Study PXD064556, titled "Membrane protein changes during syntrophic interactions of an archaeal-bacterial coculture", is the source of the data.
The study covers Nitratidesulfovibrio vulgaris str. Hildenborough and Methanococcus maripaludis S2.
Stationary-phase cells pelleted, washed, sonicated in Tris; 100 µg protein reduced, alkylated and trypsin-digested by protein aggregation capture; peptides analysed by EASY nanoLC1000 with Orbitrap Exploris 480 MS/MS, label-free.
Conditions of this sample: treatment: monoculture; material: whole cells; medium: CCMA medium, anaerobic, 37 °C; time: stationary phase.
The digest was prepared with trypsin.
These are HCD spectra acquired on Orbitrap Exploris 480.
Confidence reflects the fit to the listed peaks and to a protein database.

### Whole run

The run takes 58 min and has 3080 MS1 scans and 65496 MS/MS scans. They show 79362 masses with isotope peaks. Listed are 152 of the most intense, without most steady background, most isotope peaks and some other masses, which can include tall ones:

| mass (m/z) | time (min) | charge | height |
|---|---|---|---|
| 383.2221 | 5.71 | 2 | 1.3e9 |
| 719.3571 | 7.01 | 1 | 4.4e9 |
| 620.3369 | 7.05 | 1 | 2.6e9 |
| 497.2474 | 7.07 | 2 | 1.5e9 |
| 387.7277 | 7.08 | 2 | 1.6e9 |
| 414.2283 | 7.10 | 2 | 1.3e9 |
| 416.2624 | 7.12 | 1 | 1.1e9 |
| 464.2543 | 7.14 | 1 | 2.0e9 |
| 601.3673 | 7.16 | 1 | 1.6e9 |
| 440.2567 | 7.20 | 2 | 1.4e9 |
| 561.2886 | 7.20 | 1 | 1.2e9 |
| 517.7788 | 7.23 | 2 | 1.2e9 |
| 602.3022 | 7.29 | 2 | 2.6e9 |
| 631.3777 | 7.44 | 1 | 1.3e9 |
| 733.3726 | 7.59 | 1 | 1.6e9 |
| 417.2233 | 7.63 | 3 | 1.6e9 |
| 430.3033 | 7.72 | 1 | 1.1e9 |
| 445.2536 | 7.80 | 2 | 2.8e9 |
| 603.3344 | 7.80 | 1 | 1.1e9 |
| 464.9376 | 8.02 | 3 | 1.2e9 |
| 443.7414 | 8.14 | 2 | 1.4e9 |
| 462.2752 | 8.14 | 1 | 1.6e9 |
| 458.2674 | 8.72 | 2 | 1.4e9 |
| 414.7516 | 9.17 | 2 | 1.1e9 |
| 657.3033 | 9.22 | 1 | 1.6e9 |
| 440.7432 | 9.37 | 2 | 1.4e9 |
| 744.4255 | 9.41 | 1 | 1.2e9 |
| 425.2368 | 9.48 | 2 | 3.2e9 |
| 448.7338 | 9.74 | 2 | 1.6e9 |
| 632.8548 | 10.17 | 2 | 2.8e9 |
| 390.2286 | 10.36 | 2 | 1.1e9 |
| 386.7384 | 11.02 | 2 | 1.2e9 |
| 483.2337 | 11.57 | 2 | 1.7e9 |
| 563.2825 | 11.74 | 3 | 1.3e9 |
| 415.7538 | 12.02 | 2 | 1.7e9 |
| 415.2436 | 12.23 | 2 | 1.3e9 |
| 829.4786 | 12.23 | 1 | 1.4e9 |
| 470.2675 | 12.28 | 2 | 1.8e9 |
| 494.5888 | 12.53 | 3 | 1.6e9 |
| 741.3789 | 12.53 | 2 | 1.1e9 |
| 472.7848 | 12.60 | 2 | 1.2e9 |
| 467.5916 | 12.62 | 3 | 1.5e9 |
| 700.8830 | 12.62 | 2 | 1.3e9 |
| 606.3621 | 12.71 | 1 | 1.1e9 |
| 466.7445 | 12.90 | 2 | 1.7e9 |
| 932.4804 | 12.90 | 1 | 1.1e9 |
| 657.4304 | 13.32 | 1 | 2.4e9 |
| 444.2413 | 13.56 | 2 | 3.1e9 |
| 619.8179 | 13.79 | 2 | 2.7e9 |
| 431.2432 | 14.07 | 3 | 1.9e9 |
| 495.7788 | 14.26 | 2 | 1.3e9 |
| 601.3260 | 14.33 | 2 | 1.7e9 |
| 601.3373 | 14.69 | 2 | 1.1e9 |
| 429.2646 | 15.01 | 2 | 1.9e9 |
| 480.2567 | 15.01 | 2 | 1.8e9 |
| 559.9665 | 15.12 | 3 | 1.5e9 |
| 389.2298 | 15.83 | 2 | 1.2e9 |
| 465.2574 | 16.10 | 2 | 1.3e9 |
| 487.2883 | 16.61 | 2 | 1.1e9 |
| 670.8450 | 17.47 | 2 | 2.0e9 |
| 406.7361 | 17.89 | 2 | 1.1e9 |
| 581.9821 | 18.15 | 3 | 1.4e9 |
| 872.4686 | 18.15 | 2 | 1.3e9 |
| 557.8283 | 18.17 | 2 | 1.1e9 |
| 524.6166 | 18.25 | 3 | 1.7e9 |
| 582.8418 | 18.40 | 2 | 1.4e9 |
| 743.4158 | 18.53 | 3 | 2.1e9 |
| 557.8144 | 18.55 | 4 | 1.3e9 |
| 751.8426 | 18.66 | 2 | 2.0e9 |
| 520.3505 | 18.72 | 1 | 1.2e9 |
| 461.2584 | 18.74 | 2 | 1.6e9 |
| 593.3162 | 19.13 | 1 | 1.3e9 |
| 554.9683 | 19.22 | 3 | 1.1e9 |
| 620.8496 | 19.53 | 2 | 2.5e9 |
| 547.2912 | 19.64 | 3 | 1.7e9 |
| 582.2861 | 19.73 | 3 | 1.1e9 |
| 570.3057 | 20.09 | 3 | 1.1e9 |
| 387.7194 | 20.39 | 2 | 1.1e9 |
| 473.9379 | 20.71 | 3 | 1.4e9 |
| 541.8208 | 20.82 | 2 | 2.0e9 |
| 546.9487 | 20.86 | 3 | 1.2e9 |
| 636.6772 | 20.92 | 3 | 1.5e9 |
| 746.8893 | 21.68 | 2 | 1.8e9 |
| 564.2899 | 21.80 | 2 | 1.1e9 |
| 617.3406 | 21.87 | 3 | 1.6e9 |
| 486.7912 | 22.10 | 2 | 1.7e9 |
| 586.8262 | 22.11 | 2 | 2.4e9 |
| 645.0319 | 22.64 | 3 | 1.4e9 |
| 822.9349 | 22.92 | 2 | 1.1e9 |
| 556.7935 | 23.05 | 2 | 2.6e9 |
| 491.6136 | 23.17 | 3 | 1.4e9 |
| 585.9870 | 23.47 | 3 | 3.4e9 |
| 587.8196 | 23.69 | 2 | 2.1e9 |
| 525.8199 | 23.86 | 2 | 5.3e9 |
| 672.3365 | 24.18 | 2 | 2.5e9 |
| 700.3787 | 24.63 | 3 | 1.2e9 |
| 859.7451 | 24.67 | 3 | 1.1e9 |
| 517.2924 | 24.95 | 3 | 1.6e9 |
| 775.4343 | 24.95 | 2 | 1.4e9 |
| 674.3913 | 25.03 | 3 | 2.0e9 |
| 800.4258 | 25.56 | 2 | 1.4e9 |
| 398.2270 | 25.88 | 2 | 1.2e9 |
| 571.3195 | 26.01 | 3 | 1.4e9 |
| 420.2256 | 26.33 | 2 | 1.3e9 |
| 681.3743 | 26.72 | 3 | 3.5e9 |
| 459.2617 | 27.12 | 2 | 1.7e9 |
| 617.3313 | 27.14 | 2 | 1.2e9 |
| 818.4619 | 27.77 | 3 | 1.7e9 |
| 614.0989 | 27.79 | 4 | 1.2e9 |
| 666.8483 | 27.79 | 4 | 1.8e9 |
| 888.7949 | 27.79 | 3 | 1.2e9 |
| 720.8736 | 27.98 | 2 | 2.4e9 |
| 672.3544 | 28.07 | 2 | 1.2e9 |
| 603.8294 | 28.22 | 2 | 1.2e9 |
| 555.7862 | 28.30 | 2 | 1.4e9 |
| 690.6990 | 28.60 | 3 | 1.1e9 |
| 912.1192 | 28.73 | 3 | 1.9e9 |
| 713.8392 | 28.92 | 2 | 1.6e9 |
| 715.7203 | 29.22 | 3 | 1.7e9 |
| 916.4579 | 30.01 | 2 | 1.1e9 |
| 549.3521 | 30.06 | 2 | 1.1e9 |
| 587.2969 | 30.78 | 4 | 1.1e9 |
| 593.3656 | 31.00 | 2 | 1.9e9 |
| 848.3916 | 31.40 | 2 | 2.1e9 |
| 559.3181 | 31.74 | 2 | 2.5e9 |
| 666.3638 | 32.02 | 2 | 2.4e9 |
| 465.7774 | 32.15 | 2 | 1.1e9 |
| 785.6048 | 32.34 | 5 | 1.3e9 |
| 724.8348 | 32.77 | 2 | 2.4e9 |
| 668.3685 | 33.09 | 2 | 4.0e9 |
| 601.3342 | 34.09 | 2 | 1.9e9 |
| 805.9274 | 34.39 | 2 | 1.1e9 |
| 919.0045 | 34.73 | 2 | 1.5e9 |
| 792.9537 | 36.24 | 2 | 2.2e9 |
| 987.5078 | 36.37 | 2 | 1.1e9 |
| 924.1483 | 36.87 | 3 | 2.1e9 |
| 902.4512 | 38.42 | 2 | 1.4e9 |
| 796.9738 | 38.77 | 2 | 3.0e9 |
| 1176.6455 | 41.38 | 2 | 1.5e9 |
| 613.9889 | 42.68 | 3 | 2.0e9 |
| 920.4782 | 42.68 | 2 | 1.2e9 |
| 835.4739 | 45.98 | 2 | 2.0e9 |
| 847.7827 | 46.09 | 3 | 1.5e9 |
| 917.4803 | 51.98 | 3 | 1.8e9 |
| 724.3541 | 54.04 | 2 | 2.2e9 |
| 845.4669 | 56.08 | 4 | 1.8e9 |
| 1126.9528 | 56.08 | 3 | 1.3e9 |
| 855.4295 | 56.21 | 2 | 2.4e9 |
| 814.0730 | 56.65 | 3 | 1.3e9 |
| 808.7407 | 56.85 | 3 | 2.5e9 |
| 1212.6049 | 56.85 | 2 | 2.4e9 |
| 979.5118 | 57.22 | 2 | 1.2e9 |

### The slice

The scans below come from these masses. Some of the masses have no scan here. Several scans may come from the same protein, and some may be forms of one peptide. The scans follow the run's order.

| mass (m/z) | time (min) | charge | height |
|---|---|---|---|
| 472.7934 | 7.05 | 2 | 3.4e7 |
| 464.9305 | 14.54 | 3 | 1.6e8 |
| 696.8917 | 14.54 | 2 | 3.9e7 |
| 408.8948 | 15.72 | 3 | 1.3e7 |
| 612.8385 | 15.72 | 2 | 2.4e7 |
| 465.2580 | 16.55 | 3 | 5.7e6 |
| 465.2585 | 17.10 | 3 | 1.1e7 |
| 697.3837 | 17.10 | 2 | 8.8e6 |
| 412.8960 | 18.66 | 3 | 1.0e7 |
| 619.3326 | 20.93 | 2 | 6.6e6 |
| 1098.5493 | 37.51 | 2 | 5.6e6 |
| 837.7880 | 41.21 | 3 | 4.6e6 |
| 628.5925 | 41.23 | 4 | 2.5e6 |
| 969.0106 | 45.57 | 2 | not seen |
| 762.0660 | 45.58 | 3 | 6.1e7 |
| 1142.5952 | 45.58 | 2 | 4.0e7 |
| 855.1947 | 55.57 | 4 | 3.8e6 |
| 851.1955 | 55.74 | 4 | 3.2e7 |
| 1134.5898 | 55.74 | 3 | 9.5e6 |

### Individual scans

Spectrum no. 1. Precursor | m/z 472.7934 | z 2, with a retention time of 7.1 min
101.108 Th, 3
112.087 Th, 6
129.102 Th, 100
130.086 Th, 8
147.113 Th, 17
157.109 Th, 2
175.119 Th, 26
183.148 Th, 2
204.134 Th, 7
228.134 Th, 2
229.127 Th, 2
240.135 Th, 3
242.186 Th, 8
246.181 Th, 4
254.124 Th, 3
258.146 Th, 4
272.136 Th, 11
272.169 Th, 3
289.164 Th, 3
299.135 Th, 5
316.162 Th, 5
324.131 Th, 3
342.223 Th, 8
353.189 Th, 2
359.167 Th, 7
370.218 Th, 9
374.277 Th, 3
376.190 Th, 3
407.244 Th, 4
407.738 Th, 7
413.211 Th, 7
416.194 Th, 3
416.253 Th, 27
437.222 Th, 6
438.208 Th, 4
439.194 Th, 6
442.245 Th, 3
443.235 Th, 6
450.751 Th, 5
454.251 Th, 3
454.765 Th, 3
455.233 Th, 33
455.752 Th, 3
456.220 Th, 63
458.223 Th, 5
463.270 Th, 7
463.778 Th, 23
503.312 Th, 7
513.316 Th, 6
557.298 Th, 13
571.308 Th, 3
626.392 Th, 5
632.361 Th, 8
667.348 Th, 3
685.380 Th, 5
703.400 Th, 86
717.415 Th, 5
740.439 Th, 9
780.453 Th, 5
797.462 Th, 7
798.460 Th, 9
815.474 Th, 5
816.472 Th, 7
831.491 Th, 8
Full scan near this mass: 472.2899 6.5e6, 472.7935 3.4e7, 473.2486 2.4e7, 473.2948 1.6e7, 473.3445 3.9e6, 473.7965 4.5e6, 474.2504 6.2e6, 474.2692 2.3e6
Top candidate: LKAEEKVK, 0.99
Marked peaks: imm(K) (101.108), y1-H2O (129.102), y1-NH3 (130.086), y1 (147.113), b2 (242.186), y2 (246.181), y3 (374.277), y7-H2O(2+) (407.244), y7-NH3(2+) (407.738), y7(2+) (416.253), int(KAEE) (458.223), y4 (503.312), b5 (571.308), y5 (632.361), y6-H2O (685.380), y6 (703.400), b7-H2O (780.453), y7 (831.491)

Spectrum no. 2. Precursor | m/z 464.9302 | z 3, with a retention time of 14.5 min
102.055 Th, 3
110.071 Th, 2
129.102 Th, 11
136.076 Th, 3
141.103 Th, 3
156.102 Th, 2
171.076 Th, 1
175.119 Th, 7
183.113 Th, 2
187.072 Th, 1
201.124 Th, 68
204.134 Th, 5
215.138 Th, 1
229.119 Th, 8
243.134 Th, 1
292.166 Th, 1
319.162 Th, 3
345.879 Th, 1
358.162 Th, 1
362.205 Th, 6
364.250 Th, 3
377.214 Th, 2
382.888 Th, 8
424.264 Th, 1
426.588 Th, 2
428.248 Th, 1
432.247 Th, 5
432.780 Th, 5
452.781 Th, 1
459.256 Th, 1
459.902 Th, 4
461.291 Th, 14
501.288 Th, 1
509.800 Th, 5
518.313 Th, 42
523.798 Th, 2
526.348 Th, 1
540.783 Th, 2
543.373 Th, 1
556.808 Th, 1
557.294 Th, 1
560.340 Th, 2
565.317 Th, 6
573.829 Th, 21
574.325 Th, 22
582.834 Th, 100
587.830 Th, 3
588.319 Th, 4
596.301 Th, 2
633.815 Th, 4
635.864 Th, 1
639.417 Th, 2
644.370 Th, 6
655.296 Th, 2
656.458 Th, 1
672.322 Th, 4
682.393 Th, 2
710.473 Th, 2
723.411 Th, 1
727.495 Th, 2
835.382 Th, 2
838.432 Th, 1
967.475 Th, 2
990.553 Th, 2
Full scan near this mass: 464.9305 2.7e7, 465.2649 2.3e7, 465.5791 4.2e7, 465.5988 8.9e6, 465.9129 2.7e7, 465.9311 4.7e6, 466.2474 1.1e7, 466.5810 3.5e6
Top candidate: DIENGHALIVRR, 0.99
Marked peaks: imm(E) (102.055), imm(H) (110.071), y1 (175.119), a2 (201.124), int(IE-CO) (215.138), b2 (229.119), int(IE) (243.134), y9(3+) (345.879), b3 (358.162), y6(2+) (364.250), y7-NH3(2+) (424.264), y11(3+) (426.588), y7(2+) (432.780), y8-NH3(2+) (452.781), parent-NH3(3+) (459.256), y8(2+) (461.291), y9-NH3(2+) (509.800), y9(2+) (518.313), y4-NH3 (526.348), y4 (543.373), y10-H2O(2+) (573.829), y10-NH3(2+) (574.325), y10(2+) (582.834), y5 (656.458), y6-NH3 (710.473), y6 (727.495)

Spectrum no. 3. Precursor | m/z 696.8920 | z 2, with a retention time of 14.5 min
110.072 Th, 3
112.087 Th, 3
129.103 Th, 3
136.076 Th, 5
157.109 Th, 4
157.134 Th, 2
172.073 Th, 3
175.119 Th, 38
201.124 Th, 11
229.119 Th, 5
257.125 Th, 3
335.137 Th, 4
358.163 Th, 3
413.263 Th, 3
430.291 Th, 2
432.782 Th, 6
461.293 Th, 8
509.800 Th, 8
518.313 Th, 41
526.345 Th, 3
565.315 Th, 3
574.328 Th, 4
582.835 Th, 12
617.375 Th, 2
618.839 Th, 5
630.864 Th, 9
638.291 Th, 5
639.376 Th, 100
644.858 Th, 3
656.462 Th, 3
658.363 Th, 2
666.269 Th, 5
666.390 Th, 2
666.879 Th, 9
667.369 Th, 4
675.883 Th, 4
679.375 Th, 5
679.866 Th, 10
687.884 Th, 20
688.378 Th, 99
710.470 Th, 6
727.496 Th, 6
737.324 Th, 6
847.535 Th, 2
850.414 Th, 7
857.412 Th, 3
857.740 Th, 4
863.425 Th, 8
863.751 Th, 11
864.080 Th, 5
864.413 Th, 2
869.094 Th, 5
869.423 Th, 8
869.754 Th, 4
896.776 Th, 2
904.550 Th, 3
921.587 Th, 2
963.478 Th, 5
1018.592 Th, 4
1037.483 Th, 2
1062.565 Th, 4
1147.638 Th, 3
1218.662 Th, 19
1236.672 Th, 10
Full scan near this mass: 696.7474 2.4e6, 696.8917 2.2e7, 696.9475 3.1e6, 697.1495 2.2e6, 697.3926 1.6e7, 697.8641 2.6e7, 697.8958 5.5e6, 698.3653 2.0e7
The same neutral mass as scan 2, at another charge and at about the same time. Shared peaks include scan 2's b3, y1, y5, y6, y7(2+), y8(2+), y9(2+) and y10(2+).
Top candidate: DIENGHALIVRR, 0.99
Marked peaks: imm(H) (110.072), imm(R-NH3) (112.087), y1-H2O (157.109), int(NG) (172.073), y1 (175.119), a2 (201.124), b2 (229.119), b3 (358.163), y3-NH3 (413.263), y3 (430.291), y7(2+) (432.782), y8(2+) (461.293), y9-NH3(2+) (509.800), y9(2+) (518.313), y4-NH3 (526.345), y10-NH3(2+) (574.328), y10(2+) (582.835), y11-NH3(2+) (630.864), y11(2+) (639.376), y5 (656.462), parent-H2O(2+) (687.884), parent-NH3(2+) (688.378), y6-NH3 (710.470), y6 (727.496), b7 (737.324), y7-NH3 (847.535), b8 (850.414), y8-NH3 (904.550), y9-NH3 (1018.592), b10 (1062.565), y10-NH3 (1147.638), b11 (1218.662)

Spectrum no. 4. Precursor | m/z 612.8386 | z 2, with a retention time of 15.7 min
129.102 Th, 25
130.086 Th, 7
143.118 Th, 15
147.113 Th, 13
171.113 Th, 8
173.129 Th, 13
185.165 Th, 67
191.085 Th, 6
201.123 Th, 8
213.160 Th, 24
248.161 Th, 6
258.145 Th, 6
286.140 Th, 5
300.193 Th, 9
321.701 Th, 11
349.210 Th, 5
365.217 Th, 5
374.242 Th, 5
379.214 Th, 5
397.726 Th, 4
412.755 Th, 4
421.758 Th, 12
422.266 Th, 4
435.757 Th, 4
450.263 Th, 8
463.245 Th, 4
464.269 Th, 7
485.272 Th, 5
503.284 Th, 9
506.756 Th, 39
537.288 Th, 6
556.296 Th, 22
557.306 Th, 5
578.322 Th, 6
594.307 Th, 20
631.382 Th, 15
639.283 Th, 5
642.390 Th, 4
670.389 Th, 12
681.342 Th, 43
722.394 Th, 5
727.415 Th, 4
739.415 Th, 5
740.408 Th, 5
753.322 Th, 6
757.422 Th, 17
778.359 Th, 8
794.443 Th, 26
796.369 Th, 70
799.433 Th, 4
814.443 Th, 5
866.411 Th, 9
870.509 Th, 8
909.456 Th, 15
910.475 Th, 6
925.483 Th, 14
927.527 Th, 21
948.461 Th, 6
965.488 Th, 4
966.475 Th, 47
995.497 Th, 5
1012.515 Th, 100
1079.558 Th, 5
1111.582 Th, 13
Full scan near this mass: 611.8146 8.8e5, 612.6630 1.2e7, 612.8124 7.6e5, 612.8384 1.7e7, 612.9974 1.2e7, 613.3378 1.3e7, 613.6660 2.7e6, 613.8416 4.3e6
Top candidate: IVSMYKENLK, 0.99
Marked peaks: y1-H2O (129.102), y1-NH3 (130.086), y1 (147.113), a2 (185.165), b2 (213.160), int(KE) (258.145), b3 (300.193), y3 (374.242), y6(2+) (397.726), y7(2+) (463.245), y4-H2O (485.272), y4 (503.284), y8(2+) (506.756), y9(2+) (556.296), y5 (631.382), b6 (722.394), y6 (794.443), y7 (925.483), b8-NH3 (948.461), b8 (965.488), y8-NH3 (995.497), y8 (1012.515), y9 (1111.582)
Probable co-eluting peptide: KKQDGISLGLDSGSTTTK/3 at m/z 612.66, with y2 (248.161), y3 (349.210), y5 (537.288), b5 (557.306), y6 (594.307), b6 (670.389), y7 (681.342), b7 (757.422), y8 (796.369), b8 (870.509), y9 (909.456), b9 (927.527), y10 (966.475), y11 (1079.558)

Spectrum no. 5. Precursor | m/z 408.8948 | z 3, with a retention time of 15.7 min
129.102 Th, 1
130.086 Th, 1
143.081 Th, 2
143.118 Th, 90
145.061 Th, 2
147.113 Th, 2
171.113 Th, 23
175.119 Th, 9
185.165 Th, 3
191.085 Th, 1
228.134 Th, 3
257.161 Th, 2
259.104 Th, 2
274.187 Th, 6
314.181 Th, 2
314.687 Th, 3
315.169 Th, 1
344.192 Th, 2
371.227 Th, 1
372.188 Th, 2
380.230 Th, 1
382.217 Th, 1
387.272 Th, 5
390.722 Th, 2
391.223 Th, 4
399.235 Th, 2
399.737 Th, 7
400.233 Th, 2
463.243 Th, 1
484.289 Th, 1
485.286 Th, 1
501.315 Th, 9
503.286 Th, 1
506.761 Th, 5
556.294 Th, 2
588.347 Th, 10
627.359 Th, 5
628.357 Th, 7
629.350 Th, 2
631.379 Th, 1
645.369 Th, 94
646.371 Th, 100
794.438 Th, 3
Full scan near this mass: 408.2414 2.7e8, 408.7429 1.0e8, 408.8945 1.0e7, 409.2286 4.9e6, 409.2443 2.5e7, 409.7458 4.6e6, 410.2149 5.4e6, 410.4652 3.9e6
The same neutral mass as scan 4, in a different charge state and at about the same time. Shared peaks include that scan's y1, y4, y5, y6, y7(2+), y8(2+) and y9(2+).
Top candidate: IVSMYKENLK, 0.90
Marked peaks: y1-H2O (129.102), y1-NH3 (130.086), y1 (147.113), a2 (185.165), y7(2+) (463.243), y4 (503.286), y8(2+) (506.761), y9(2+) (556.294), y5 (631.379), y6 (794.438)
Probable co-eluting peptide: GLGSNIVR/2 at m/z 408.24, with b2 (171.113), y1 (175.119), b3 (228.134), y2 (274.187), b4 (315.169), y3 (387.272), y4 (501.315), y5 (588.347), y6 (645.369)

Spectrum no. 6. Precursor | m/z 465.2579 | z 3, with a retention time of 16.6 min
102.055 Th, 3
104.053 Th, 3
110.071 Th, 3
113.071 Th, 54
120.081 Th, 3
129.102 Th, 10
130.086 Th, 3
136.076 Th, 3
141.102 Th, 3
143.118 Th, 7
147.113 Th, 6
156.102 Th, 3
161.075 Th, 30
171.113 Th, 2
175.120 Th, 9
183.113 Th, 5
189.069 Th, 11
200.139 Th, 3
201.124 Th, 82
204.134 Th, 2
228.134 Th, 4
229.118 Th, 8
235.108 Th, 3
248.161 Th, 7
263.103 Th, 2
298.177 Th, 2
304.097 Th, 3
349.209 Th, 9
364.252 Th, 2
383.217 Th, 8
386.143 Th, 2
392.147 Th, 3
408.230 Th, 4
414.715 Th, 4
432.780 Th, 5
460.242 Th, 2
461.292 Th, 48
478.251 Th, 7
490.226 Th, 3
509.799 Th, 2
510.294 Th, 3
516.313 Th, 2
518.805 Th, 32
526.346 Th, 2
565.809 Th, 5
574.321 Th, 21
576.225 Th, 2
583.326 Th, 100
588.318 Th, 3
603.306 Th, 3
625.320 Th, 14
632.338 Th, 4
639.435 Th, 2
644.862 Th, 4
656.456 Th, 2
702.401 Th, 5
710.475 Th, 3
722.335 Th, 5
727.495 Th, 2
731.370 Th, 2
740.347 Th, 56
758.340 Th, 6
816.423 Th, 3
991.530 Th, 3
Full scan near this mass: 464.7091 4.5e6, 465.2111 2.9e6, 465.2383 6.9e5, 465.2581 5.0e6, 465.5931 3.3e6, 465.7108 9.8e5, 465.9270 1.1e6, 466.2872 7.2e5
Compared with scan 3, this peptide measures about 0.98 Da heavier. Recurring here: that scan's b2, y1, y5, y6, y7(2+) and y8(2+). Moved by the same mass, divided by the ion's charge: scan 3's y9(2+) to 518.805, y10(2+) to 583.326.
Top candidate: DIEN[+0.9840]GHALIVRR, 0.99
Marked peaks: imm(E) (102.055), imm(H) (110.071), y1 (175.120), a2 (201.124), b2 (229.118), y6(2+) (364.252), y7(2+) (432.780), y8(2+) (461.292), y9-NH3(2+) (510.294), y9(2+) (518.805), y4-NH3 (526.346), y10-H2O(2+) (574.321), y10(2+) (583.326), y5-NH3 (639.435), y5 (656.456), y6-NH3 (710.475), y6 (727.495)

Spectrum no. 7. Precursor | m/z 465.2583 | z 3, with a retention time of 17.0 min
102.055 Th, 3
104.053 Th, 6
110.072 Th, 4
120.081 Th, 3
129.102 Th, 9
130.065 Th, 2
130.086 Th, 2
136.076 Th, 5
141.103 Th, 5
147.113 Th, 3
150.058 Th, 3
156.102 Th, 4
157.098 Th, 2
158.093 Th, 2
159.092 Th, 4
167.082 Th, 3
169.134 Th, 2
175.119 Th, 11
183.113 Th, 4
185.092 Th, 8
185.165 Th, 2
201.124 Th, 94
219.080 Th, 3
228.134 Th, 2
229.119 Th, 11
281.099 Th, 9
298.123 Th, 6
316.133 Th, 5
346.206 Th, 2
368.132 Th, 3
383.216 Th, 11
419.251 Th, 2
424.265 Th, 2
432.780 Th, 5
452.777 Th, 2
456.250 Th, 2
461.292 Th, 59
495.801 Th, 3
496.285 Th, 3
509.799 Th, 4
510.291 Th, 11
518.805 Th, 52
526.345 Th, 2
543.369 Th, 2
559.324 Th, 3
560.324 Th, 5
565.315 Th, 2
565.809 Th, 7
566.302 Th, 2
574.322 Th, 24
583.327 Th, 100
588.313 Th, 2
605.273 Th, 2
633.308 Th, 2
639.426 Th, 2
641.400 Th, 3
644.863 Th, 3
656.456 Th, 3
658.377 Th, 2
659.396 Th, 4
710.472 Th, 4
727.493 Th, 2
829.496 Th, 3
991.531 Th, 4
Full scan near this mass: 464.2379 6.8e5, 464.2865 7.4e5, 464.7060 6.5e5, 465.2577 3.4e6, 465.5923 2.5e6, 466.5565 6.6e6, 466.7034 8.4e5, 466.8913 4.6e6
Same precursor as scan 6 and at about the same time. The peaks in common include scan 6's b2, y1, y5, y6, y7(2+), y8(2+), y9(2+) and y10(2+).
Top candidate: DIEN[+0.9840]GHALIVRR, 0.99
Marked peaks: imm(E) (102.055), imm(H) (110.072), y1-NH3 (158.093), y1 (175.119), a2 (201.124), b2 (229.119), y9(3+) (346.206), y7-NH3(2+) (424.265), y7(2+) (432.780), y8-NH3(2+) (452.777), y8(2+) (461.292), y9-NH3(2+) (510.291), y9(2+) (518.805), y4-NH3 (526.345), y4 (543.369), y10-H2O(2+) (574.322), y10(2+) (583.327), y5-NH3 (639.426), y5 (656.456), y6-NH3 (710.472), y6 (727.493)

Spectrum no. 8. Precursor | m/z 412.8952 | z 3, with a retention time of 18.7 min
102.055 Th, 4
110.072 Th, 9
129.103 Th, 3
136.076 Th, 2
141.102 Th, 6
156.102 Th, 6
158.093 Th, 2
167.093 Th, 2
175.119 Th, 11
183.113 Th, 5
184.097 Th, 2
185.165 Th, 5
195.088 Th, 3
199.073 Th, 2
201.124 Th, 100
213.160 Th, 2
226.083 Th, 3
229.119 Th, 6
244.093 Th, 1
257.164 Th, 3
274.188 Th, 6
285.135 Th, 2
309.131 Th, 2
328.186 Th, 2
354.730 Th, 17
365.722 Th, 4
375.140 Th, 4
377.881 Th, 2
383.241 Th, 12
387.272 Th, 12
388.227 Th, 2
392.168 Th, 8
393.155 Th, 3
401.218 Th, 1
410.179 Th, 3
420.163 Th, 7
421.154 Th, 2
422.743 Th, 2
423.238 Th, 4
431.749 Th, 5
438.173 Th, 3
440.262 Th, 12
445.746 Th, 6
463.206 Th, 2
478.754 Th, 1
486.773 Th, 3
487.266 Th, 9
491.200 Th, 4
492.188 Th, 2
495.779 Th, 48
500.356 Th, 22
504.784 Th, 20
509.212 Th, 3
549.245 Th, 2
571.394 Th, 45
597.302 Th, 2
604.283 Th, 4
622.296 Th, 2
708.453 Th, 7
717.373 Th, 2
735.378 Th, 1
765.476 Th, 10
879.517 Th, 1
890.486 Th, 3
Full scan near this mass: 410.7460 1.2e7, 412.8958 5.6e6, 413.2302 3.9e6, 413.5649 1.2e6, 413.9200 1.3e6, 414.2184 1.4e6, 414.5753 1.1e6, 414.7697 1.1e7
Compared with scan 2, the neutral mass is about 156.11 Da lighter. The peaks in common include that scan's b2 and y1. Shifted by that mass, divided by the ion's charge: scan 2's y4 to 387.272 (y3 here), y5 to 500.356 (y4 here), y6 to 571.394 (y5 here), y7(2+) to 354.730 (y6(2+) here), y8(2+) to 383.241 (y7(2+) here).
Top candidate: DIENGHALIVR, 0.99
Marked peaks: imm(E) (102.055), imm(H) (110.072), y1-NH3 (158.093), int(GH-CO) (167.093), y1 (175.119), int(IV-CO) (185.165), int(GH) (195.088), a2 (201.124), int(IV) (213.160), int(EN-H2O) (226.083), b2 (229.119), int(EN) (244.093), y2-NH3 (257.164), y2 (274.188), int(NGH) (309.131), y6(2+) (354.730), y7(2+) (383.241), y3 (387.272), y8-NH3(2+) (431.749), int(ENGH) (438.173), y8(2+) (440.262), y9-H2O(2+) (495.779), y4 (500.356), y9(2+) (504.784), y5 (571.394), y6 (708.453), y7 (765.476), y8 (879.517)

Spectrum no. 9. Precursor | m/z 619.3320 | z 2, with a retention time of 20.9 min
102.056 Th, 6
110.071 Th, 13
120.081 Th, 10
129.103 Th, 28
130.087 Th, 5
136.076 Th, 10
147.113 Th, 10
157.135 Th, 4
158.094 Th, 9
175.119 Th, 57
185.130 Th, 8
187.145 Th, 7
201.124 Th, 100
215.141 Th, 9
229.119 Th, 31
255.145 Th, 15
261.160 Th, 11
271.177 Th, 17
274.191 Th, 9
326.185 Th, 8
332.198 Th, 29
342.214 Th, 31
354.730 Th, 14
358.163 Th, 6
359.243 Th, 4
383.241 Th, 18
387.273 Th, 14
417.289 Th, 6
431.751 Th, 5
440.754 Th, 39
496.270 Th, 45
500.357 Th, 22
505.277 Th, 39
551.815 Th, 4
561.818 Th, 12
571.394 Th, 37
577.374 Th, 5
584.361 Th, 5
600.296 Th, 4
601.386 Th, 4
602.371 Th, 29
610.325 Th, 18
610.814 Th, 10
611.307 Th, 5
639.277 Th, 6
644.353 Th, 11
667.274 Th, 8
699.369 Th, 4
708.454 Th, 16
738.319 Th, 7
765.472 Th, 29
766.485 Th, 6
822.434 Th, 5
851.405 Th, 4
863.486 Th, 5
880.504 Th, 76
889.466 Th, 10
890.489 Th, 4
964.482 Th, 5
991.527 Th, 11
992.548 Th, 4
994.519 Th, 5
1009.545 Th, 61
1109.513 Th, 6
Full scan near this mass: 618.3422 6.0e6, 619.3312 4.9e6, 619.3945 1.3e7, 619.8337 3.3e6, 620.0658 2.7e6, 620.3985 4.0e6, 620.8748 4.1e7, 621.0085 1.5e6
Compared with scan 8, this peptide measures about 0.99 Da heavier. Shared peaks include scan 8's y2, y3, y4, y5, y6, y6(2+), y7 and y7(2+). Shifted by that mass, divided by the ion's charge: that scan's y8 to 880.504, y8(2+) to 440.754, y9(2+) to 505.277.
Top candidate: DIEN[+0.9840]GHALIVR, 0.99
Marked peaks: imm(E) (102.056), imm(H) (110.071), int(AL-CO) (157.135), y1-NH3 (158.094), y1 (175.119), int(AL) (185.130), a2 (201.124), b2 (229.119), y2 (274.191), y6(2+) (354.730), b3 (358.163), y7(2+) (383.241), y3 (387.273), y8(2+) (440.754), y9-H2O(2+) (496.270), y4 (500.357), y9(2+) (505.277), y10(2+) (561.818), y5 (571.394), parent-H2O(2+) (610.325), parent-NH3(2+) (610.814), a6 (639.277), b6 (667.274), y6 (708.454), y7 (765.472), y8-NH3 (863.486), y8 (880.504), b9 (964.482), y9-H2O (991.527), y9 (1009.545)

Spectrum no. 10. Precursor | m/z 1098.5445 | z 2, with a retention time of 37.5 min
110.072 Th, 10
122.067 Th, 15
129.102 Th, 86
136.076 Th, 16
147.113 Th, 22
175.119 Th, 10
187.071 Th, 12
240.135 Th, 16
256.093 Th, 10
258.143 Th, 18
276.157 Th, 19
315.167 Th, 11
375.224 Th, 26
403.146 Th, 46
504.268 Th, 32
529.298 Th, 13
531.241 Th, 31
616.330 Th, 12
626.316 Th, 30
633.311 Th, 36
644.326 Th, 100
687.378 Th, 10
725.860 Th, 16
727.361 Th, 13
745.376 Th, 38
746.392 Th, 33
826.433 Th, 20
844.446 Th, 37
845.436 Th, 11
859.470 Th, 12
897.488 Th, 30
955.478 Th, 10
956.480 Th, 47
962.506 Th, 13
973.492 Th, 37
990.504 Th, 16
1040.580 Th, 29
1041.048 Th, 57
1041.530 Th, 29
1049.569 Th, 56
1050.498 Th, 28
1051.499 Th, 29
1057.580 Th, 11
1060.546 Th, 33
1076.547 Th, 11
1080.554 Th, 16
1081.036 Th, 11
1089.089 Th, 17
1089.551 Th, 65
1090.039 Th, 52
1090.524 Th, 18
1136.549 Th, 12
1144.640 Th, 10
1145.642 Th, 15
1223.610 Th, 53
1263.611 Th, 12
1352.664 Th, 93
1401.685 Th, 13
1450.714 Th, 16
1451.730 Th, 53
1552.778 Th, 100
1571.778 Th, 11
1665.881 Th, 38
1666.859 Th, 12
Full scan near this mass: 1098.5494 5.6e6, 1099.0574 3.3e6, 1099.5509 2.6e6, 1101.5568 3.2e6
Top candidate: DTGEKITVEYSNILEEVEK, 0.90
Marked peaks: y1-H2O (129.102), imm(Y) (136.076), y1 (147.113), int(GE) (187.071), b3-H2O (256.093), y2-H2O (258.143), y2 (276.157), int(GEK) (315.167), y3 (375.224), b4 (403.146), y4 (504.268), b5 (531.241), a6 (616.330), b6-H2O (626.316), y5 (633.311), b6 (644.326), b13(2+) (725.860), b7-H2O (727.361), b7 (745.376), y6 (746.392), b8-H2O (826.433), b8 (844.446), y7 (859.470), y15(2+) (897.488), b9-H2O (955.478), y8-NH3 (956.480), b9 (973.492), y17(2+) (990.504), y18(2+) (1041.048), y9 (1060.546), parent-H2O(2+) (1089.551), parent-NH3(2+) (1090.039), b10 (1136.549), y10 (1223.610), y11 (1352.664), b13 (1450.714), y12 (1451.730), y13 (1552.778), y14 (1665.881)

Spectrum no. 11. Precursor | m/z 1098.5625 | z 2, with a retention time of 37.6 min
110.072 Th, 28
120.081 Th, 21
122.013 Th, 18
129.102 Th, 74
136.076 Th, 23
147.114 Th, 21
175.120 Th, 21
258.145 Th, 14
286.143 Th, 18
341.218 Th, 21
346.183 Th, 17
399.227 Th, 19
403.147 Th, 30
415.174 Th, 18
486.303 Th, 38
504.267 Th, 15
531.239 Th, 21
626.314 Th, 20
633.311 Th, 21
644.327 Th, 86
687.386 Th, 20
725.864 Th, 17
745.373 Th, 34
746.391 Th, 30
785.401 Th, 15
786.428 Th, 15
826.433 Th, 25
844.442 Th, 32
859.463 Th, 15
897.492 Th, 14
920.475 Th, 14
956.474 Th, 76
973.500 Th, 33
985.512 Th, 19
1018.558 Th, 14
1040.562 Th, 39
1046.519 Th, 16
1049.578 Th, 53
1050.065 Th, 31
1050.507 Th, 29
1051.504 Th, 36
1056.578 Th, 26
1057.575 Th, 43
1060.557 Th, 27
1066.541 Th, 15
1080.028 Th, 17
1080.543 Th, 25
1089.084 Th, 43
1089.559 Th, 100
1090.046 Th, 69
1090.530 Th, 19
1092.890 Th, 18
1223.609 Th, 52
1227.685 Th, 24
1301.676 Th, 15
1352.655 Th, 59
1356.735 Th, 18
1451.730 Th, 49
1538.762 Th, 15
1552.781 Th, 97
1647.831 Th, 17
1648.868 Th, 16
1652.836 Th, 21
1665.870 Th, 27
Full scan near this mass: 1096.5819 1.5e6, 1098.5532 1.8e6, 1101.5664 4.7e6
The same precursor as scan 10 and at about the same time. The peaks in common include scan 10's y7, y9, y10, y11, y12, y13, y14 and y15(2+).
Top candidate: DTGEKITVEYSNILEEVEK, 0.90
Marked peaks: y1-H2O (129.102), imm(Y) (136.076), y1 (147.114), y2-H2O (258.145), int(NIL) (341.218), b4 (403.147), y4 (504.267), b5 (531.239), b6-H2O (626.314), y5 (633.311), b6 (644.327), b13(2+) (725.864), b7 (745.373), y6 (746.391), b8-H2O (826.433), b8 (844.442), y7 (859.463), y15(2+) (897.492), b9-NH3 (956.474), b9 (973.500), y9 (1060.557), parent-H2O(2+) (1089.559), parent-NH3(2+) (1090.046), y10 (1223.609), y11 (1352.655), y12 (1451.730), y13 (1552.781), y14-H2O (1647.831), y14 (1665.870)

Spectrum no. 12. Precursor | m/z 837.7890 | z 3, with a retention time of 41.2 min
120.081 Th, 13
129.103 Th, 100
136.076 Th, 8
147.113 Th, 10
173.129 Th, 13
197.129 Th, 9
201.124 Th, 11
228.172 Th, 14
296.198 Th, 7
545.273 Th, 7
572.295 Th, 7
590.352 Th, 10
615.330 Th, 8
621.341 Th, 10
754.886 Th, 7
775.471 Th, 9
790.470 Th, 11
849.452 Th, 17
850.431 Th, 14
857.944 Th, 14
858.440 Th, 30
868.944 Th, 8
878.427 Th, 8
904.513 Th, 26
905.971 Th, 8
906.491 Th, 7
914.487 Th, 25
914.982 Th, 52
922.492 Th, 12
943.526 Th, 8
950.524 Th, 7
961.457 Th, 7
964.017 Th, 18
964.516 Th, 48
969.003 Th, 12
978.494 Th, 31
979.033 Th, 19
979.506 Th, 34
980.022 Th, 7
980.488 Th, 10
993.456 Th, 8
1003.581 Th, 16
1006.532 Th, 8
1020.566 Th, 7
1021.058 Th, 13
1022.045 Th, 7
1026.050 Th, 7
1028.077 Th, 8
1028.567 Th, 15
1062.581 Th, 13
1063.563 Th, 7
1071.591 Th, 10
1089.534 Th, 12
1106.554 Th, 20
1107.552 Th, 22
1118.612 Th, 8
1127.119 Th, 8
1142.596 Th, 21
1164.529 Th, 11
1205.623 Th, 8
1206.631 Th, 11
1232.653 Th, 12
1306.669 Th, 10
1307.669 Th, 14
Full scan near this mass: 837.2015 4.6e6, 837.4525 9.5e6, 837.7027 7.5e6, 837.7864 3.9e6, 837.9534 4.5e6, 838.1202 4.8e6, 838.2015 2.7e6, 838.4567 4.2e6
Top candidate: VKSFITVLDFENDVNSLSEKVK, 0.99
Marked peaks: imm(F) (120.081), y1-H2O (129.103), y1 (147.113), b2 (228.172), y5 (590.352), b13(2+) (754.886), b7 (775.471), y7 (790.470), y15(2+) (868.944), y8 (904.513), y17(2+) (969.003), b9 (1003.581), y10 (1118.612), y20(2+) (1142.596), y21(2+) (1206.631), y11 (1232.653)
Probable co-eluting peptide: KDVYSGLDKHLIETDLVLTVQEDITNMKK/4 at m/z 837.20, with y5 (621.341), y7 (849.452), b8 (878.427), y8 (978.494), y9 (1106.554), y10 (1205.623), y11 (1306.669)

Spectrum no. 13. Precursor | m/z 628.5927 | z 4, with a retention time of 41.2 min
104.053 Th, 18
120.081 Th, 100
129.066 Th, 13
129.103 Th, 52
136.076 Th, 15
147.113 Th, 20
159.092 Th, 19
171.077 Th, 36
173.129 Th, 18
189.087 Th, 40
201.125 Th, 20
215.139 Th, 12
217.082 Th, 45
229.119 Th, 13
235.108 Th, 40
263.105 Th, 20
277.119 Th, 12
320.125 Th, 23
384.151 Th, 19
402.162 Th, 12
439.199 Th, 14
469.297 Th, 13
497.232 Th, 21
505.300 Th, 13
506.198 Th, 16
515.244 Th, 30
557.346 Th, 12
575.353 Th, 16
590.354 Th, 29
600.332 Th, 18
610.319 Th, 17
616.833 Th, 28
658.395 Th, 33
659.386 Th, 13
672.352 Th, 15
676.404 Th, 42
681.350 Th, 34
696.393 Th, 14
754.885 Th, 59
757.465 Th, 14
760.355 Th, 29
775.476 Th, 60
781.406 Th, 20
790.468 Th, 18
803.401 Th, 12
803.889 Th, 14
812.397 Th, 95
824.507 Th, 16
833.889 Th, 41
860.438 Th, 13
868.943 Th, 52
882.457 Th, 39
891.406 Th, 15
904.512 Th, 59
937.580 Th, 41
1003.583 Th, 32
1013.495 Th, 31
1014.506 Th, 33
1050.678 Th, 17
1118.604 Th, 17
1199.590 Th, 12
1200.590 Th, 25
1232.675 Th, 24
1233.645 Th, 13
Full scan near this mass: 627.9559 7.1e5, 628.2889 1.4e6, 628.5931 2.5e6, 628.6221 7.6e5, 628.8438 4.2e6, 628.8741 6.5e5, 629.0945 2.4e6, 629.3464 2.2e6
The same neutral mass as scan 12, in a different charge state and at about the same time. The peaks in common include scan 12's b9, b13(2+), y1, y5, y7, y8, y10 and y15(2+).
Top candidate: VKSFITVLDFENDVNSLSEKVK, 0.99
Marked peaks: imm(F) (120.081), y1-H2O (129.103), y1 (147.113), int(TV-CO) (173.129), int(TV) (201.125), int(IT) (215.139), int(LD) (229.119), int(SF) (235.108), int(DF) (263.105), int(FE) (277.119), b5-H2O (557.346), b5 (575.353), y5 (590.354), y11(2+) (616.833), b6-H2O (658.395), b6-NH3 (659.386), y12-H2O(2+) (672.352), b6 (676.404), y12(2+) (681.350), b13(2+) (754.885), b7-H2O (757.465), b7 (775.476), y7 (790.468), y14-H2O(2+) (803.401), y14-NH3(2+) (803.889), y14(2+) (812.397), y15-NH3(2+) (860.438), y15(2+) (868.943), y8 (904.512), b9 (1003.583), y10 (1118.604)
Probable co-eluting peptide: TDFGDFWMTFETKEK/3 at m/z 627.95, with b2 (217.082), y4 (505.300), y6 (781.406), y7 (882.457), y8 (1013.495)

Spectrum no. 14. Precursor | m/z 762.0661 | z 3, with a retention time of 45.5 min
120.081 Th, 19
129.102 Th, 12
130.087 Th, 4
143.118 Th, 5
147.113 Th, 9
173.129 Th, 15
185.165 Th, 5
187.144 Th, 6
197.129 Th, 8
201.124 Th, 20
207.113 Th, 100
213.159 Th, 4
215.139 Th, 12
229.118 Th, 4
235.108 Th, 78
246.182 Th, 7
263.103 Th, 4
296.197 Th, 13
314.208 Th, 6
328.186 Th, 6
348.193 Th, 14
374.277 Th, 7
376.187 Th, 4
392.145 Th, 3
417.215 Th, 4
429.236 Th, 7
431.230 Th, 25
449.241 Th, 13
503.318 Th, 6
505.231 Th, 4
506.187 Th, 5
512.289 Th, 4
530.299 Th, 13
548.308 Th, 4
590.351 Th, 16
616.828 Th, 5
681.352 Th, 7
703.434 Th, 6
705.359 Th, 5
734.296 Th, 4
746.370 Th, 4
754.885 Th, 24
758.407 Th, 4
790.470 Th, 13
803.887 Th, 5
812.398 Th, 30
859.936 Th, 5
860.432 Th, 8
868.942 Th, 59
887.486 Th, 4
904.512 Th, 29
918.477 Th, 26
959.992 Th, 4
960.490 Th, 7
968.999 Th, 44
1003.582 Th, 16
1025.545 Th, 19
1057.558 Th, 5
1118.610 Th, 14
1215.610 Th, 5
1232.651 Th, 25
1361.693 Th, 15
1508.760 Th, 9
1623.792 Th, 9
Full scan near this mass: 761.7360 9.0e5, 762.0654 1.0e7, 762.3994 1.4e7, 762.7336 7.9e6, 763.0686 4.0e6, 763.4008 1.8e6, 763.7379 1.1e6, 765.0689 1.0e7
Against scan 13, the neutral mass is about 227.17 Da lighter. Recurring here: that scan's y5, y7, y8, y10, y11(2+), y12(2+), y14(2+) and y15(2+). Moved by the same mass: scan 13's b5 to 348.193 (b3 here), b6 to 449.241 (b4 here), b7 to 548.308 (b5 here).
Top candidate: SFITVLDFENDVNSLSEKVK, 0.98
Marked peaks: imm(F) (120.081), y1-H2O (129.102), y1-NH3 (130.087), y1 (147.113), int(TV-CO) (173.129), int(VL-CO) (185.165), int(IT-CO) (187.144), int(IT-H2O) (197.129), int(TV) (201.124), a2 (207.113), int(VL) (213.159), int(IT) (215.139), int(LD) (229.118), b2 (235.108), y2 (246.182), int(DF) (263.103), int(ITV-H2O) (296.197), int(ITV) (314.208), int(VLD) (328.186), b3 (348.193), y3 (374.277), int(LDF) (376.187), int(DFE) (392.145), int(TVLD) (429.236), b4-H2O (431.230), b4 (449.241), y4 (503.318), int(LDFE) (505.231), int(DFEN) (506.187), b5-H2O (530.299), b5 (548.308), y5 (590.351), y11(2+) (616.828), y12(2+) (681.352), y6 (703.434), y13-NH3(2+) (746.370), y13(2+) (754.885), b7-H2O (758.407), y7 (790.470), y14-NH3(2+) (803.887), y14(2+) (812.398), y15-H2O(2+) (859.936), y15-NH3(2+) (860.432), y15(2+) (868.942), y8-NH3 (887.486), y8 (904.512), y16(2+) (918.477), y17-H2O(2+) (959.992), y17-NH3(2+) (960.490), y17(2+) (968.999), y9 (1003.582), y18(2+) (1025.545), y10 (1118.610), y11 (1232.651), y12 (1361.693), y13 (1508.760), y14 (1623.792)

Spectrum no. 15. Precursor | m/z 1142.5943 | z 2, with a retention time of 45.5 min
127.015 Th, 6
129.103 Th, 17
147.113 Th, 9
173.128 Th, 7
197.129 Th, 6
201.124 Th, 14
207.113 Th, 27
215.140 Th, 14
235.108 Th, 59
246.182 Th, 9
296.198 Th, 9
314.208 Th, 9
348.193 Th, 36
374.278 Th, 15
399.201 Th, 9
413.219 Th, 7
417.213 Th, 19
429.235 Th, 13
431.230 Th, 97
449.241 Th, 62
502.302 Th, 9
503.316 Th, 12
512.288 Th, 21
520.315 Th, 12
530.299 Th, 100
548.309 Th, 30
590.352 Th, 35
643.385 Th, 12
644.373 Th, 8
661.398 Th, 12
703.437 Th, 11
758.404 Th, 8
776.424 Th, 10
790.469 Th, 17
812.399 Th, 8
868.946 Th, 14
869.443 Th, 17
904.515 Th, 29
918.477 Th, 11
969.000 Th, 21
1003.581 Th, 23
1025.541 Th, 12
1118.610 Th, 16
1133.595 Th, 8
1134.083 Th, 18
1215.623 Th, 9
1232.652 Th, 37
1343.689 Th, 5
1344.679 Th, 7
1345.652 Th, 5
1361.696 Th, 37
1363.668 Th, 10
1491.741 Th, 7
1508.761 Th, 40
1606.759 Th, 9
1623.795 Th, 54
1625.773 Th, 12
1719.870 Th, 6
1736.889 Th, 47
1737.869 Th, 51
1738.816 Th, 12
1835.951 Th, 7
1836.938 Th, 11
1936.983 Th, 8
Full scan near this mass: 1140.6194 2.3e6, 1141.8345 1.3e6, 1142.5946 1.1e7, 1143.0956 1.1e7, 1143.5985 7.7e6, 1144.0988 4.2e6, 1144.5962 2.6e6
The same neutral mass as scan 14, at another charge and at about the same time. The peaks in common include that scan's y12, y13, y14, y14(2+), y15(2+), y16(2+), y17(2+) and y18(2+).
Top candidate: SFITVLDFENDVNSLSEKVK, 0.99
Marked peaks: y1-H2O (129.103), y1 (147.113), int(TV-CO) (173.128), int(IT-H2O) (197.129), int(TV) (201.124), a2 (207.113), int(IT) (215.140), b2 (235.108), y2 (246.182), int(ITV-H2O) (296.198), int(ITV) (314.208), b3 (348.193), y3 (374.278), int(TVLD) (429.235), b4-H2O (431.230), b4 (449.241), y4 (503.316), a5 (520.315), b5-H2O (530.299), b5 (548.309), y5 (590.352), b6-H2O (643.385), b6 (661.398), y6 (703.437), b7-H2O (758.404), b7 (776.424), y7 (790.469), y14(2+) (812.399), y15(2+) (868.946), y15(2+)+i (869.443), y8 (904.515), y16(2+) (918.477), y17(2+) (969.000), y9 (1003.581), y18(2+) (1025.541), y10 (1118.610), parent-H2O(2+) (1133.595), parent-NH3(2+) (1134.083), y11-NH3 (1215.623), y11 (1232.652), y12-H2O (1343.689), y12-NH3 (1344.679), y12 (1361.696), y13-NH3 (1491.741), y13 (1508.761), y14-NH3 (1606.759), y14 (1623.795), y15 (1736.889), y16 (1835.951), y16+i (1836.938), y17 (1936.983)

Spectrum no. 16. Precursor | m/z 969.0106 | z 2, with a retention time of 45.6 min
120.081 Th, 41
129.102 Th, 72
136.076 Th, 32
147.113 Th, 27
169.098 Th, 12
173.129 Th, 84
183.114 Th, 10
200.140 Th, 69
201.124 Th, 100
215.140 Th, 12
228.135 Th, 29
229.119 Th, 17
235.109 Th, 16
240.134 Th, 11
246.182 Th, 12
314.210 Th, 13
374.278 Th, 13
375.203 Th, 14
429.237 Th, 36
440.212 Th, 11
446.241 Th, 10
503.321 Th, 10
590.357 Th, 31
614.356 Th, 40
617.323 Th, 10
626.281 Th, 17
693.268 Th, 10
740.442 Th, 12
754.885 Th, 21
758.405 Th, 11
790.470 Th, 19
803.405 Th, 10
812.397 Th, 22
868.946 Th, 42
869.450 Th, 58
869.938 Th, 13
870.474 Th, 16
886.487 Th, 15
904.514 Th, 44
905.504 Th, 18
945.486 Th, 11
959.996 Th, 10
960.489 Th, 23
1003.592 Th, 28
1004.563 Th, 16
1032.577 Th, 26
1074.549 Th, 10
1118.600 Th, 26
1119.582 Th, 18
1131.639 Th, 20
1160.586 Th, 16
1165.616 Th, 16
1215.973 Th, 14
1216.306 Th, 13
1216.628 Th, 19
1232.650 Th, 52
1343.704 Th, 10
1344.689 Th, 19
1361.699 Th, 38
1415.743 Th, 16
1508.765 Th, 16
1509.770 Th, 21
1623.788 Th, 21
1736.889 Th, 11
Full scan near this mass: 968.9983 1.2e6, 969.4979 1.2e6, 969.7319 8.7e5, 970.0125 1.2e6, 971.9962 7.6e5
Compared with scan 15, the neutral mass is about 347.17 Da lighter. The peaks in common include that scan's y10, y11, y12, y13, y14, y14(2+), y15 and y15(2+).
Top candidate: TVLDFENDVNSLSEKVK, 0.90
Marked peaks: imm(F) (120.081), y1-H2O (129.102), y1 (147.113), a2 (173.129), b2-H2O (183.114), b2 (201.124), int(LD) (229.119), y2 (246.182), b3 (314.210), y3 (374.278), b4 (429.237), y4 (503.321), y5 (590.357), y13(2+) (754.885), y7 (790.470), y14-H2O(2+) (803.405), y14(2+) (812.397), y15(2+) (868.946), y15(2+)+i (869.450), y8 (904.514), parent-H2O(2+) (959.996), parent-NH3(2+) (960.489), y9 (1003.592), y10 (1118.600), y11 (1232.650), y12-H2O (1343.704), y12-NH3 (1344.689), y12 (1361.699), y13 (1508.765), y13+i (1509.770), y14 (1623.788), y15 (1736.889)

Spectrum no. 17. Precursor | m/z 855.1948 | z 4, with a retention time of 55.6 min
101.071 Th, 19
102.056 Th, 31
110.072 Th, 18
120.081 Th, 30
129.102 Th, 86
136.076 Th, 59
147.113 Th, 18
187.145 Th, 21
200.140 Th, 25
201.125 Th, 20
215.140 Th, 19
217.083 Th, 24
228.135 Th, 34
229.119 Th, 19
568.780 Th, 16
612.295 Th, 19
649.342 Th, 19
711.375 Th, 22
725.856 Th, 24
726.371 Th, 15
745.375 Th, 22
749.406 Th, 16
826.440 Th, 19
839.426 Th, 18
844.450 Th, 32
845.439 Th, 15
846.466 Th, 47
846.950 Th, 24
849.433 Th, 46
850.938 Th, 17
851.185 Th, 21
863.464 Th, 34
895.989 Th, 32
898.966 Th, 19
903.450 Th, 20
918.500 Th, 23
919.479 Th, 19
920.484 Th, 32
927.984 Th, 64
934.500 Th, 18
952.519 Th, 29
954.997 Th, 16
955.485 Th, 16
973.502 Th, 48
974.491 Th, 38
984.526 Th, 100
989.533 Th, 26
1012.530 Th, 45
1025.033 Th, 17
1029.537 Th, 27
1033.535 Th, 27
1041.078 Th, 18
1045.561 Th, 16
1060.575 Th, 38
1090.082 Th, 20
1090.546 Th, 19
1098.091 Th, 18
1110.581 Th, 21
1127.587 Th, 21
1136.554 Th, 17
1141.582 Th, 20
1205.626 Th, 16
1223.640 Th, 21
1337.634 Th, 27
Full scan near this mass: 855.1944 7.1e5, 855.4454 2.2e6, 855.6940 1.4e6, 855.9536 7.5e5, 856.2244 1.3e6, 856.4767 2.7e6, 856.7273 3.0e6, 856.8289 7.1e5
Compared with scan 11, this peptide measures about 1221.64 Da heavier. Recurring here: that scan's b7, b8, b9, b13(2+) and y1.
Top candidate: DTGEKITVEYSNILEEVEKIVSM[+15.9949]YKENLK, 0.99
Marked peaks: imm(E) (102.056), y1-H2O (129.102), imm(Y) (136.076), y1 (147.113), b2 (217.083), b10(2+) (568.780), b11(2+) (612.295), b13(2+) (725.856), b7 (745.375), y12(2+) (749.406), b22(3+) (826.440), b8 (844.450), parent-NH3(4+) (850.938), parent-NH3(4+)+i (851.185), y14(2+) (863.464), y15-CH4SO(2+) (895.989), y15-NH3(2+) (919.479), y15(2+) (927.984), b9-H2O (955.485), b9 (973.502), y16(2+) (984.526), y17(2+) (1041.078), y18(2+) (1098.091), y9 (1127.587), b10 (1136.554), y10-NH3 (1223.640), b12 (1337.634)

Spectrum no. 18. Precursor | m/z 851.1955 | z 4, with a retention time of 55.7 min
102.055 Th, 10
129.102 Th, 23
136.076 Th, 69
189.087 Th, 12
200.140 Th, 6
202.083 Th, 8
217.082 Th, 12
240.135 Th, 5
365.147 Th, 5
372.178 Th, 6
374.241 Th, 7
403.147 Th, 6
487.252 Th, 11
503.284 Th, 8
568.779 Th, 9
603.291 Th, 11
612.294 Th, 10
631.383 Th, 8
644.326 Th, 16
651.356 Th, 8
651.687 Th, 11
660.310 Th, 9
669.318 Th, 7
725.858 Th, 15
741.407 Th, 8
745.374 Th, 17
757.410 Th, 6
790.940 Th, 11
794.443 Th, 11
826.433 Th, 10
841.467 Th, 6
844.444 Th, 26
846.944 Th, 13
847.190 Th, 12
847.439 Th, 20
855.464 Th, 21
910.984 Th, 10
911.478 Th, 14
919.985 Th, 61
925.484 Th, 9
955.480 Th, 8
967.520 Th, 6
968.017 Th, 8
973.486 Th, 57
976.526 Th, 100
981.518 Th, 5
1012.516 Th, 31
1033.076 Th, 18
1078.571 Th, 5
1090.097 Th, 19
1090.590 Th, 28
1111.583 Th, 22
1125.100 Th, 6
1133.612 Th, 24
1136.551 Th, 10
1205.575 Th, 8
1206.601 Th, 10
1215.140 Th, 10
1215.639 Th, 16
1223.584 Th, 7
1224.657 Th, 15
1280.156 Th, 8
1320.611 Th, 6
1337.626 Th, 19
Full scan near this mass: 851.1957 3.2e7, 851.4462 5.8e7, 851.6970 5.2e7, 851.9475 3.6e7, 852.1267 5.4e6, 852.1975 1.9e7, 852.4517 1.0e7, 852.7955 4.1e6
Compared with scan 17, the neutral mass is about 16.00 Da lighter. The peaks in common include that scan's b8, b9, b10, b10(2+), b11(2+), b12, b13(2+) and b22(3+). Shifted by that mass, divided by the ion's charge: that scan's y9 to 1111.583, y12(2+) to 741.407, y14(2+) to 855.464, y15(2+) to 919.985, y16(2+) to 976.526.
Top candidate: DTGEKITVEYSNILEEVEKIVSMYKENLK, 0.99
Marked peaks: imm(E) (102.055), y1-H2O (129.102), imm(Y) (136.076), a2 (189.087), int(SN) (202.083), b2 (217.082), int(YSN) (365.147), int(LEE) (372.178), y3 (374.241), b4 (403.147), b9(2+) (487.252), y4 (503.284), b10(2+) (568.779), b11-H2O(2+) (603.291), b11(2+) (612.294), y5 (631.383), b6 (644.326), y16(3+) (651.356), y16(3+)+i (651.687), b12-H2O(2+) (660.310), b12(2+) (669.318), b13(2+) (725.858), y12(2+) (741.407), b7 (745.374), y13(2+) (790.940), y6 (794.443), b22(3+) (826.433), b8 (844.444), parent-NH3(4+) (846.944), parent-NH3(4+)+i (847.190), parent-NH3(4+)+2i (847.439), y14(2+) (855.464), y15-H2O(2+) (910.984), y15-NH3(2+) (911.478), y15(2+) (919.985), y7 (925.484), b9-H2O (955.480), y16-H2O(2+) (967.520), y16-NH3(2+) (968.017), b9 (973.486), y16(2+) (976.526), y8 (1012.516), y17(2+) (1033.076), y18(2+) (1090.097), y18(2+)+i (1090.590), y9 (1111.583), y19-NH3(2+) (1125.100), y19(2+) (1133.612), b10 (1136.551), b11-H2O (1205.575), y20(2+) (1215.140), y20(2+)+i (1215.639), b11 (1223.584), b12-NH3 (1320.611), b12 (1337.626)

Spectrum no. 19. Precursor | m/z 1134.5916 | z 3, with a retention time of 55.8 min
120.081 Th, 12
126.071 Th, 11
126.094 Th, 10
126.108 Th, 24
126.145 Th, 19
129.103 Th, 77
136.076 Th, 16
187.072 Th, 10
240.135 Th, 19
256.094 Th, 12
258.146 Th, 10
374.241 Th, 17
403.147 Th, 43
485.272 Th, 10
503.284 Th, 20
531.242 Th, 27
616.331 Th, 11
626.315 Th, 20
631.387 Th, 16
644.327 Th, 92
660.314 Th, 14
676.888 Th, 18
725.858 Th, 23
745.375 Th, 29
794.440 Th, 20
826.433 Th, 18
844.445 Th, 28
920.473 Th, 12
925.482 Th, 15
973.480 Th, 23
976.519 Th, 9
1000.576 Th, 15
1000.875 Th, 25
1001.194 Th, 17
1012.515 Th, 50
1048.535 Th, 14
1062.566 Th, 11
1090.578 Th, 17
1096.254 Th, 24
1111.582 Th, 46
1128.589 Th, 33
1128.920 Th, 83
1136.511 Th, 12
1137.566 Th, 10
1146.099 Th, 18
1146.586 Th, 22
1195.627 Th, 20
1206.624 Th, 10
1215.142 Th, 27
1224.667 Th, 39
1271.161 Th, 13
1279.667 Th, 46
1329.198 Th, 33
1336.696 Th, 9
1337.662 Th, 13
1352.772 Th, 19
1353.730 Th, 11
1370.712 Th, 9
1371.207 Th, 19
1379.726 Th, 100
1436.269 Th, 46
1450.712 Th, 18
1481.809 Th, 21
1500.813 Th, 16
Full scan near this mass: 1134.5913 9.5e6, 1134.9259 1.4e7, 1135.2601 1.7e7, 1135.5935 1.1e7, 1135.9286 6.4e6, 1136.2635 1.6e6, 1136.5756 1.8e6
The same neutral mass as scan 18, at another charge and at about the same time. Recurring here: that scan's y4, y5, y6, y7, y8, y9, y16(2+) and y20(2+).
Top candidate: DTGEKITVEYSNILEEVEKIVSMYKENLK, 0.99
Marked peaks: y1-H2O (129.103), imm(Y) (136.076), int(GE) (187.072), int(EK-H2O) (240.135), b3-H2O (256.094), int(EK) (258.146), y3 (374.241), b4 (403.147), y4-H2O (485.272), y4 (503.284), b5 (531.242), a6 (616.331), b6-H2O (626.315), y5 (631.387), b6 (644.327), b12-H2O(2+) (660.314), y11(2+) (676.888), b13(2+) (725.858), b7 (745.375), y6 (794.440), b8-H2O (826.433), b8 (844.445), y7 (925.482), b9 (973.480), y16(2+) (976.519), y8 (1012.515), y27(3+) (1062.566), y9 (1111.582), parent-H2O(3+) (1128.589), parent-NH3(3+) (1128.920), b20-NH3(2+) (1137.566), b20(2+) (1146.099), b21(2+) (1195.627), y20-NH3(2+) (1206.624), y20(2+) (1215.142), y10 (1224.667), y21-NH3(2+) (1271.161), y21(2+) (1279.667), y22(2+) (1329.198), y11 (1352.772), y23-H2O(2+) (1370.712), y23-NH3(2+) (1371.207), y23(2+) (1379.726), y24(2+) (1436.269), b13 (1450.712), y12 (1481.809)

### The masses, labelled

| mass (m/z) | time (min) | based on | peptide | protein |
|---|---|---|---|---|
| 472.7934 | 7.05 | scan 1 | LKAEEKVK | proS |
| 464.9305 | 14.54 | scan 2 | DIENGHALIVRR | proS |
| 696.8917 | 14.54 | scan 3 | DIENGHALIVRR | proS |
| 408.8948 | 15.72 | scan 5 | IVSMYKENLK | proS |
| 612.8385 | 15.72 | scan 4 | IVSMYKENLK | proS |
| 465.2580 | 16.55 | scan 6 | DIEN[+0.9840]GHALIVRR | proS |
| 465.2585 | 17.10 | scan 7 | DIEN[+0.9840]GHALIVRR | proS |
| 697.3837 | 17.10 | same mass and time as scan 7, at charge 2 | DIEN[+0.9840]GHALIVRR | proS |
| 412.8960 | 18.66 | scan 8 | DIENGHALIVR | proS |
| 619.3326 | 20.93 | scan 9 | DIEN[+0.9840]GHALIVR | proS |
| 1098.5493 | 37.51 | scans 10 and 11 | DTGEKITVEYSNILEEVEK | proS |
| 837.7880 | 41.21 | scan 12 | VKSFITVLDFENDVNSLSEKVK | proS |
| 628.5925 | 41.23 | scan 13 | VKSFITVLDFENDVNSLSEKVK | proS |
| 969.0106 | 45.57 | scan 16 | TVLDFENDVNSLSEKVK | proS |
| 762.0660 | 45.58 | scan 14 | SFITVLDFENDVNSLSEKVK | proS |
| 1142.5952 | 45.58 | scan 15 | SFITVLDFENDVNSLSEKVK | proS |
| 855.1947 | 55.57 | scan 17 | DTGEKITVEYSNILEEVEKIVSM[+15.9949]YKENLK | proS |
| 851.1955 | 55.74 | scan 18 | DTGEKITVEYSNILEEVEKIVSMYKENLK | proS |
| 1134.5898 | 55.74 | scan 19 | DTGEKITVEYSNILEEVEKIVSMYKENLK | proS |

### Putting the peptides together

- Scans 1, 2, 3, 4, 5, 6, 7, 8, 9, 10, 11, 12, 13, 14, 15, 16, 17, 18 and 19: 9 peptides of Proline--tRNA ligase (proS, Q6LZD3). These scans cover residues 343-411 of its 460 residues.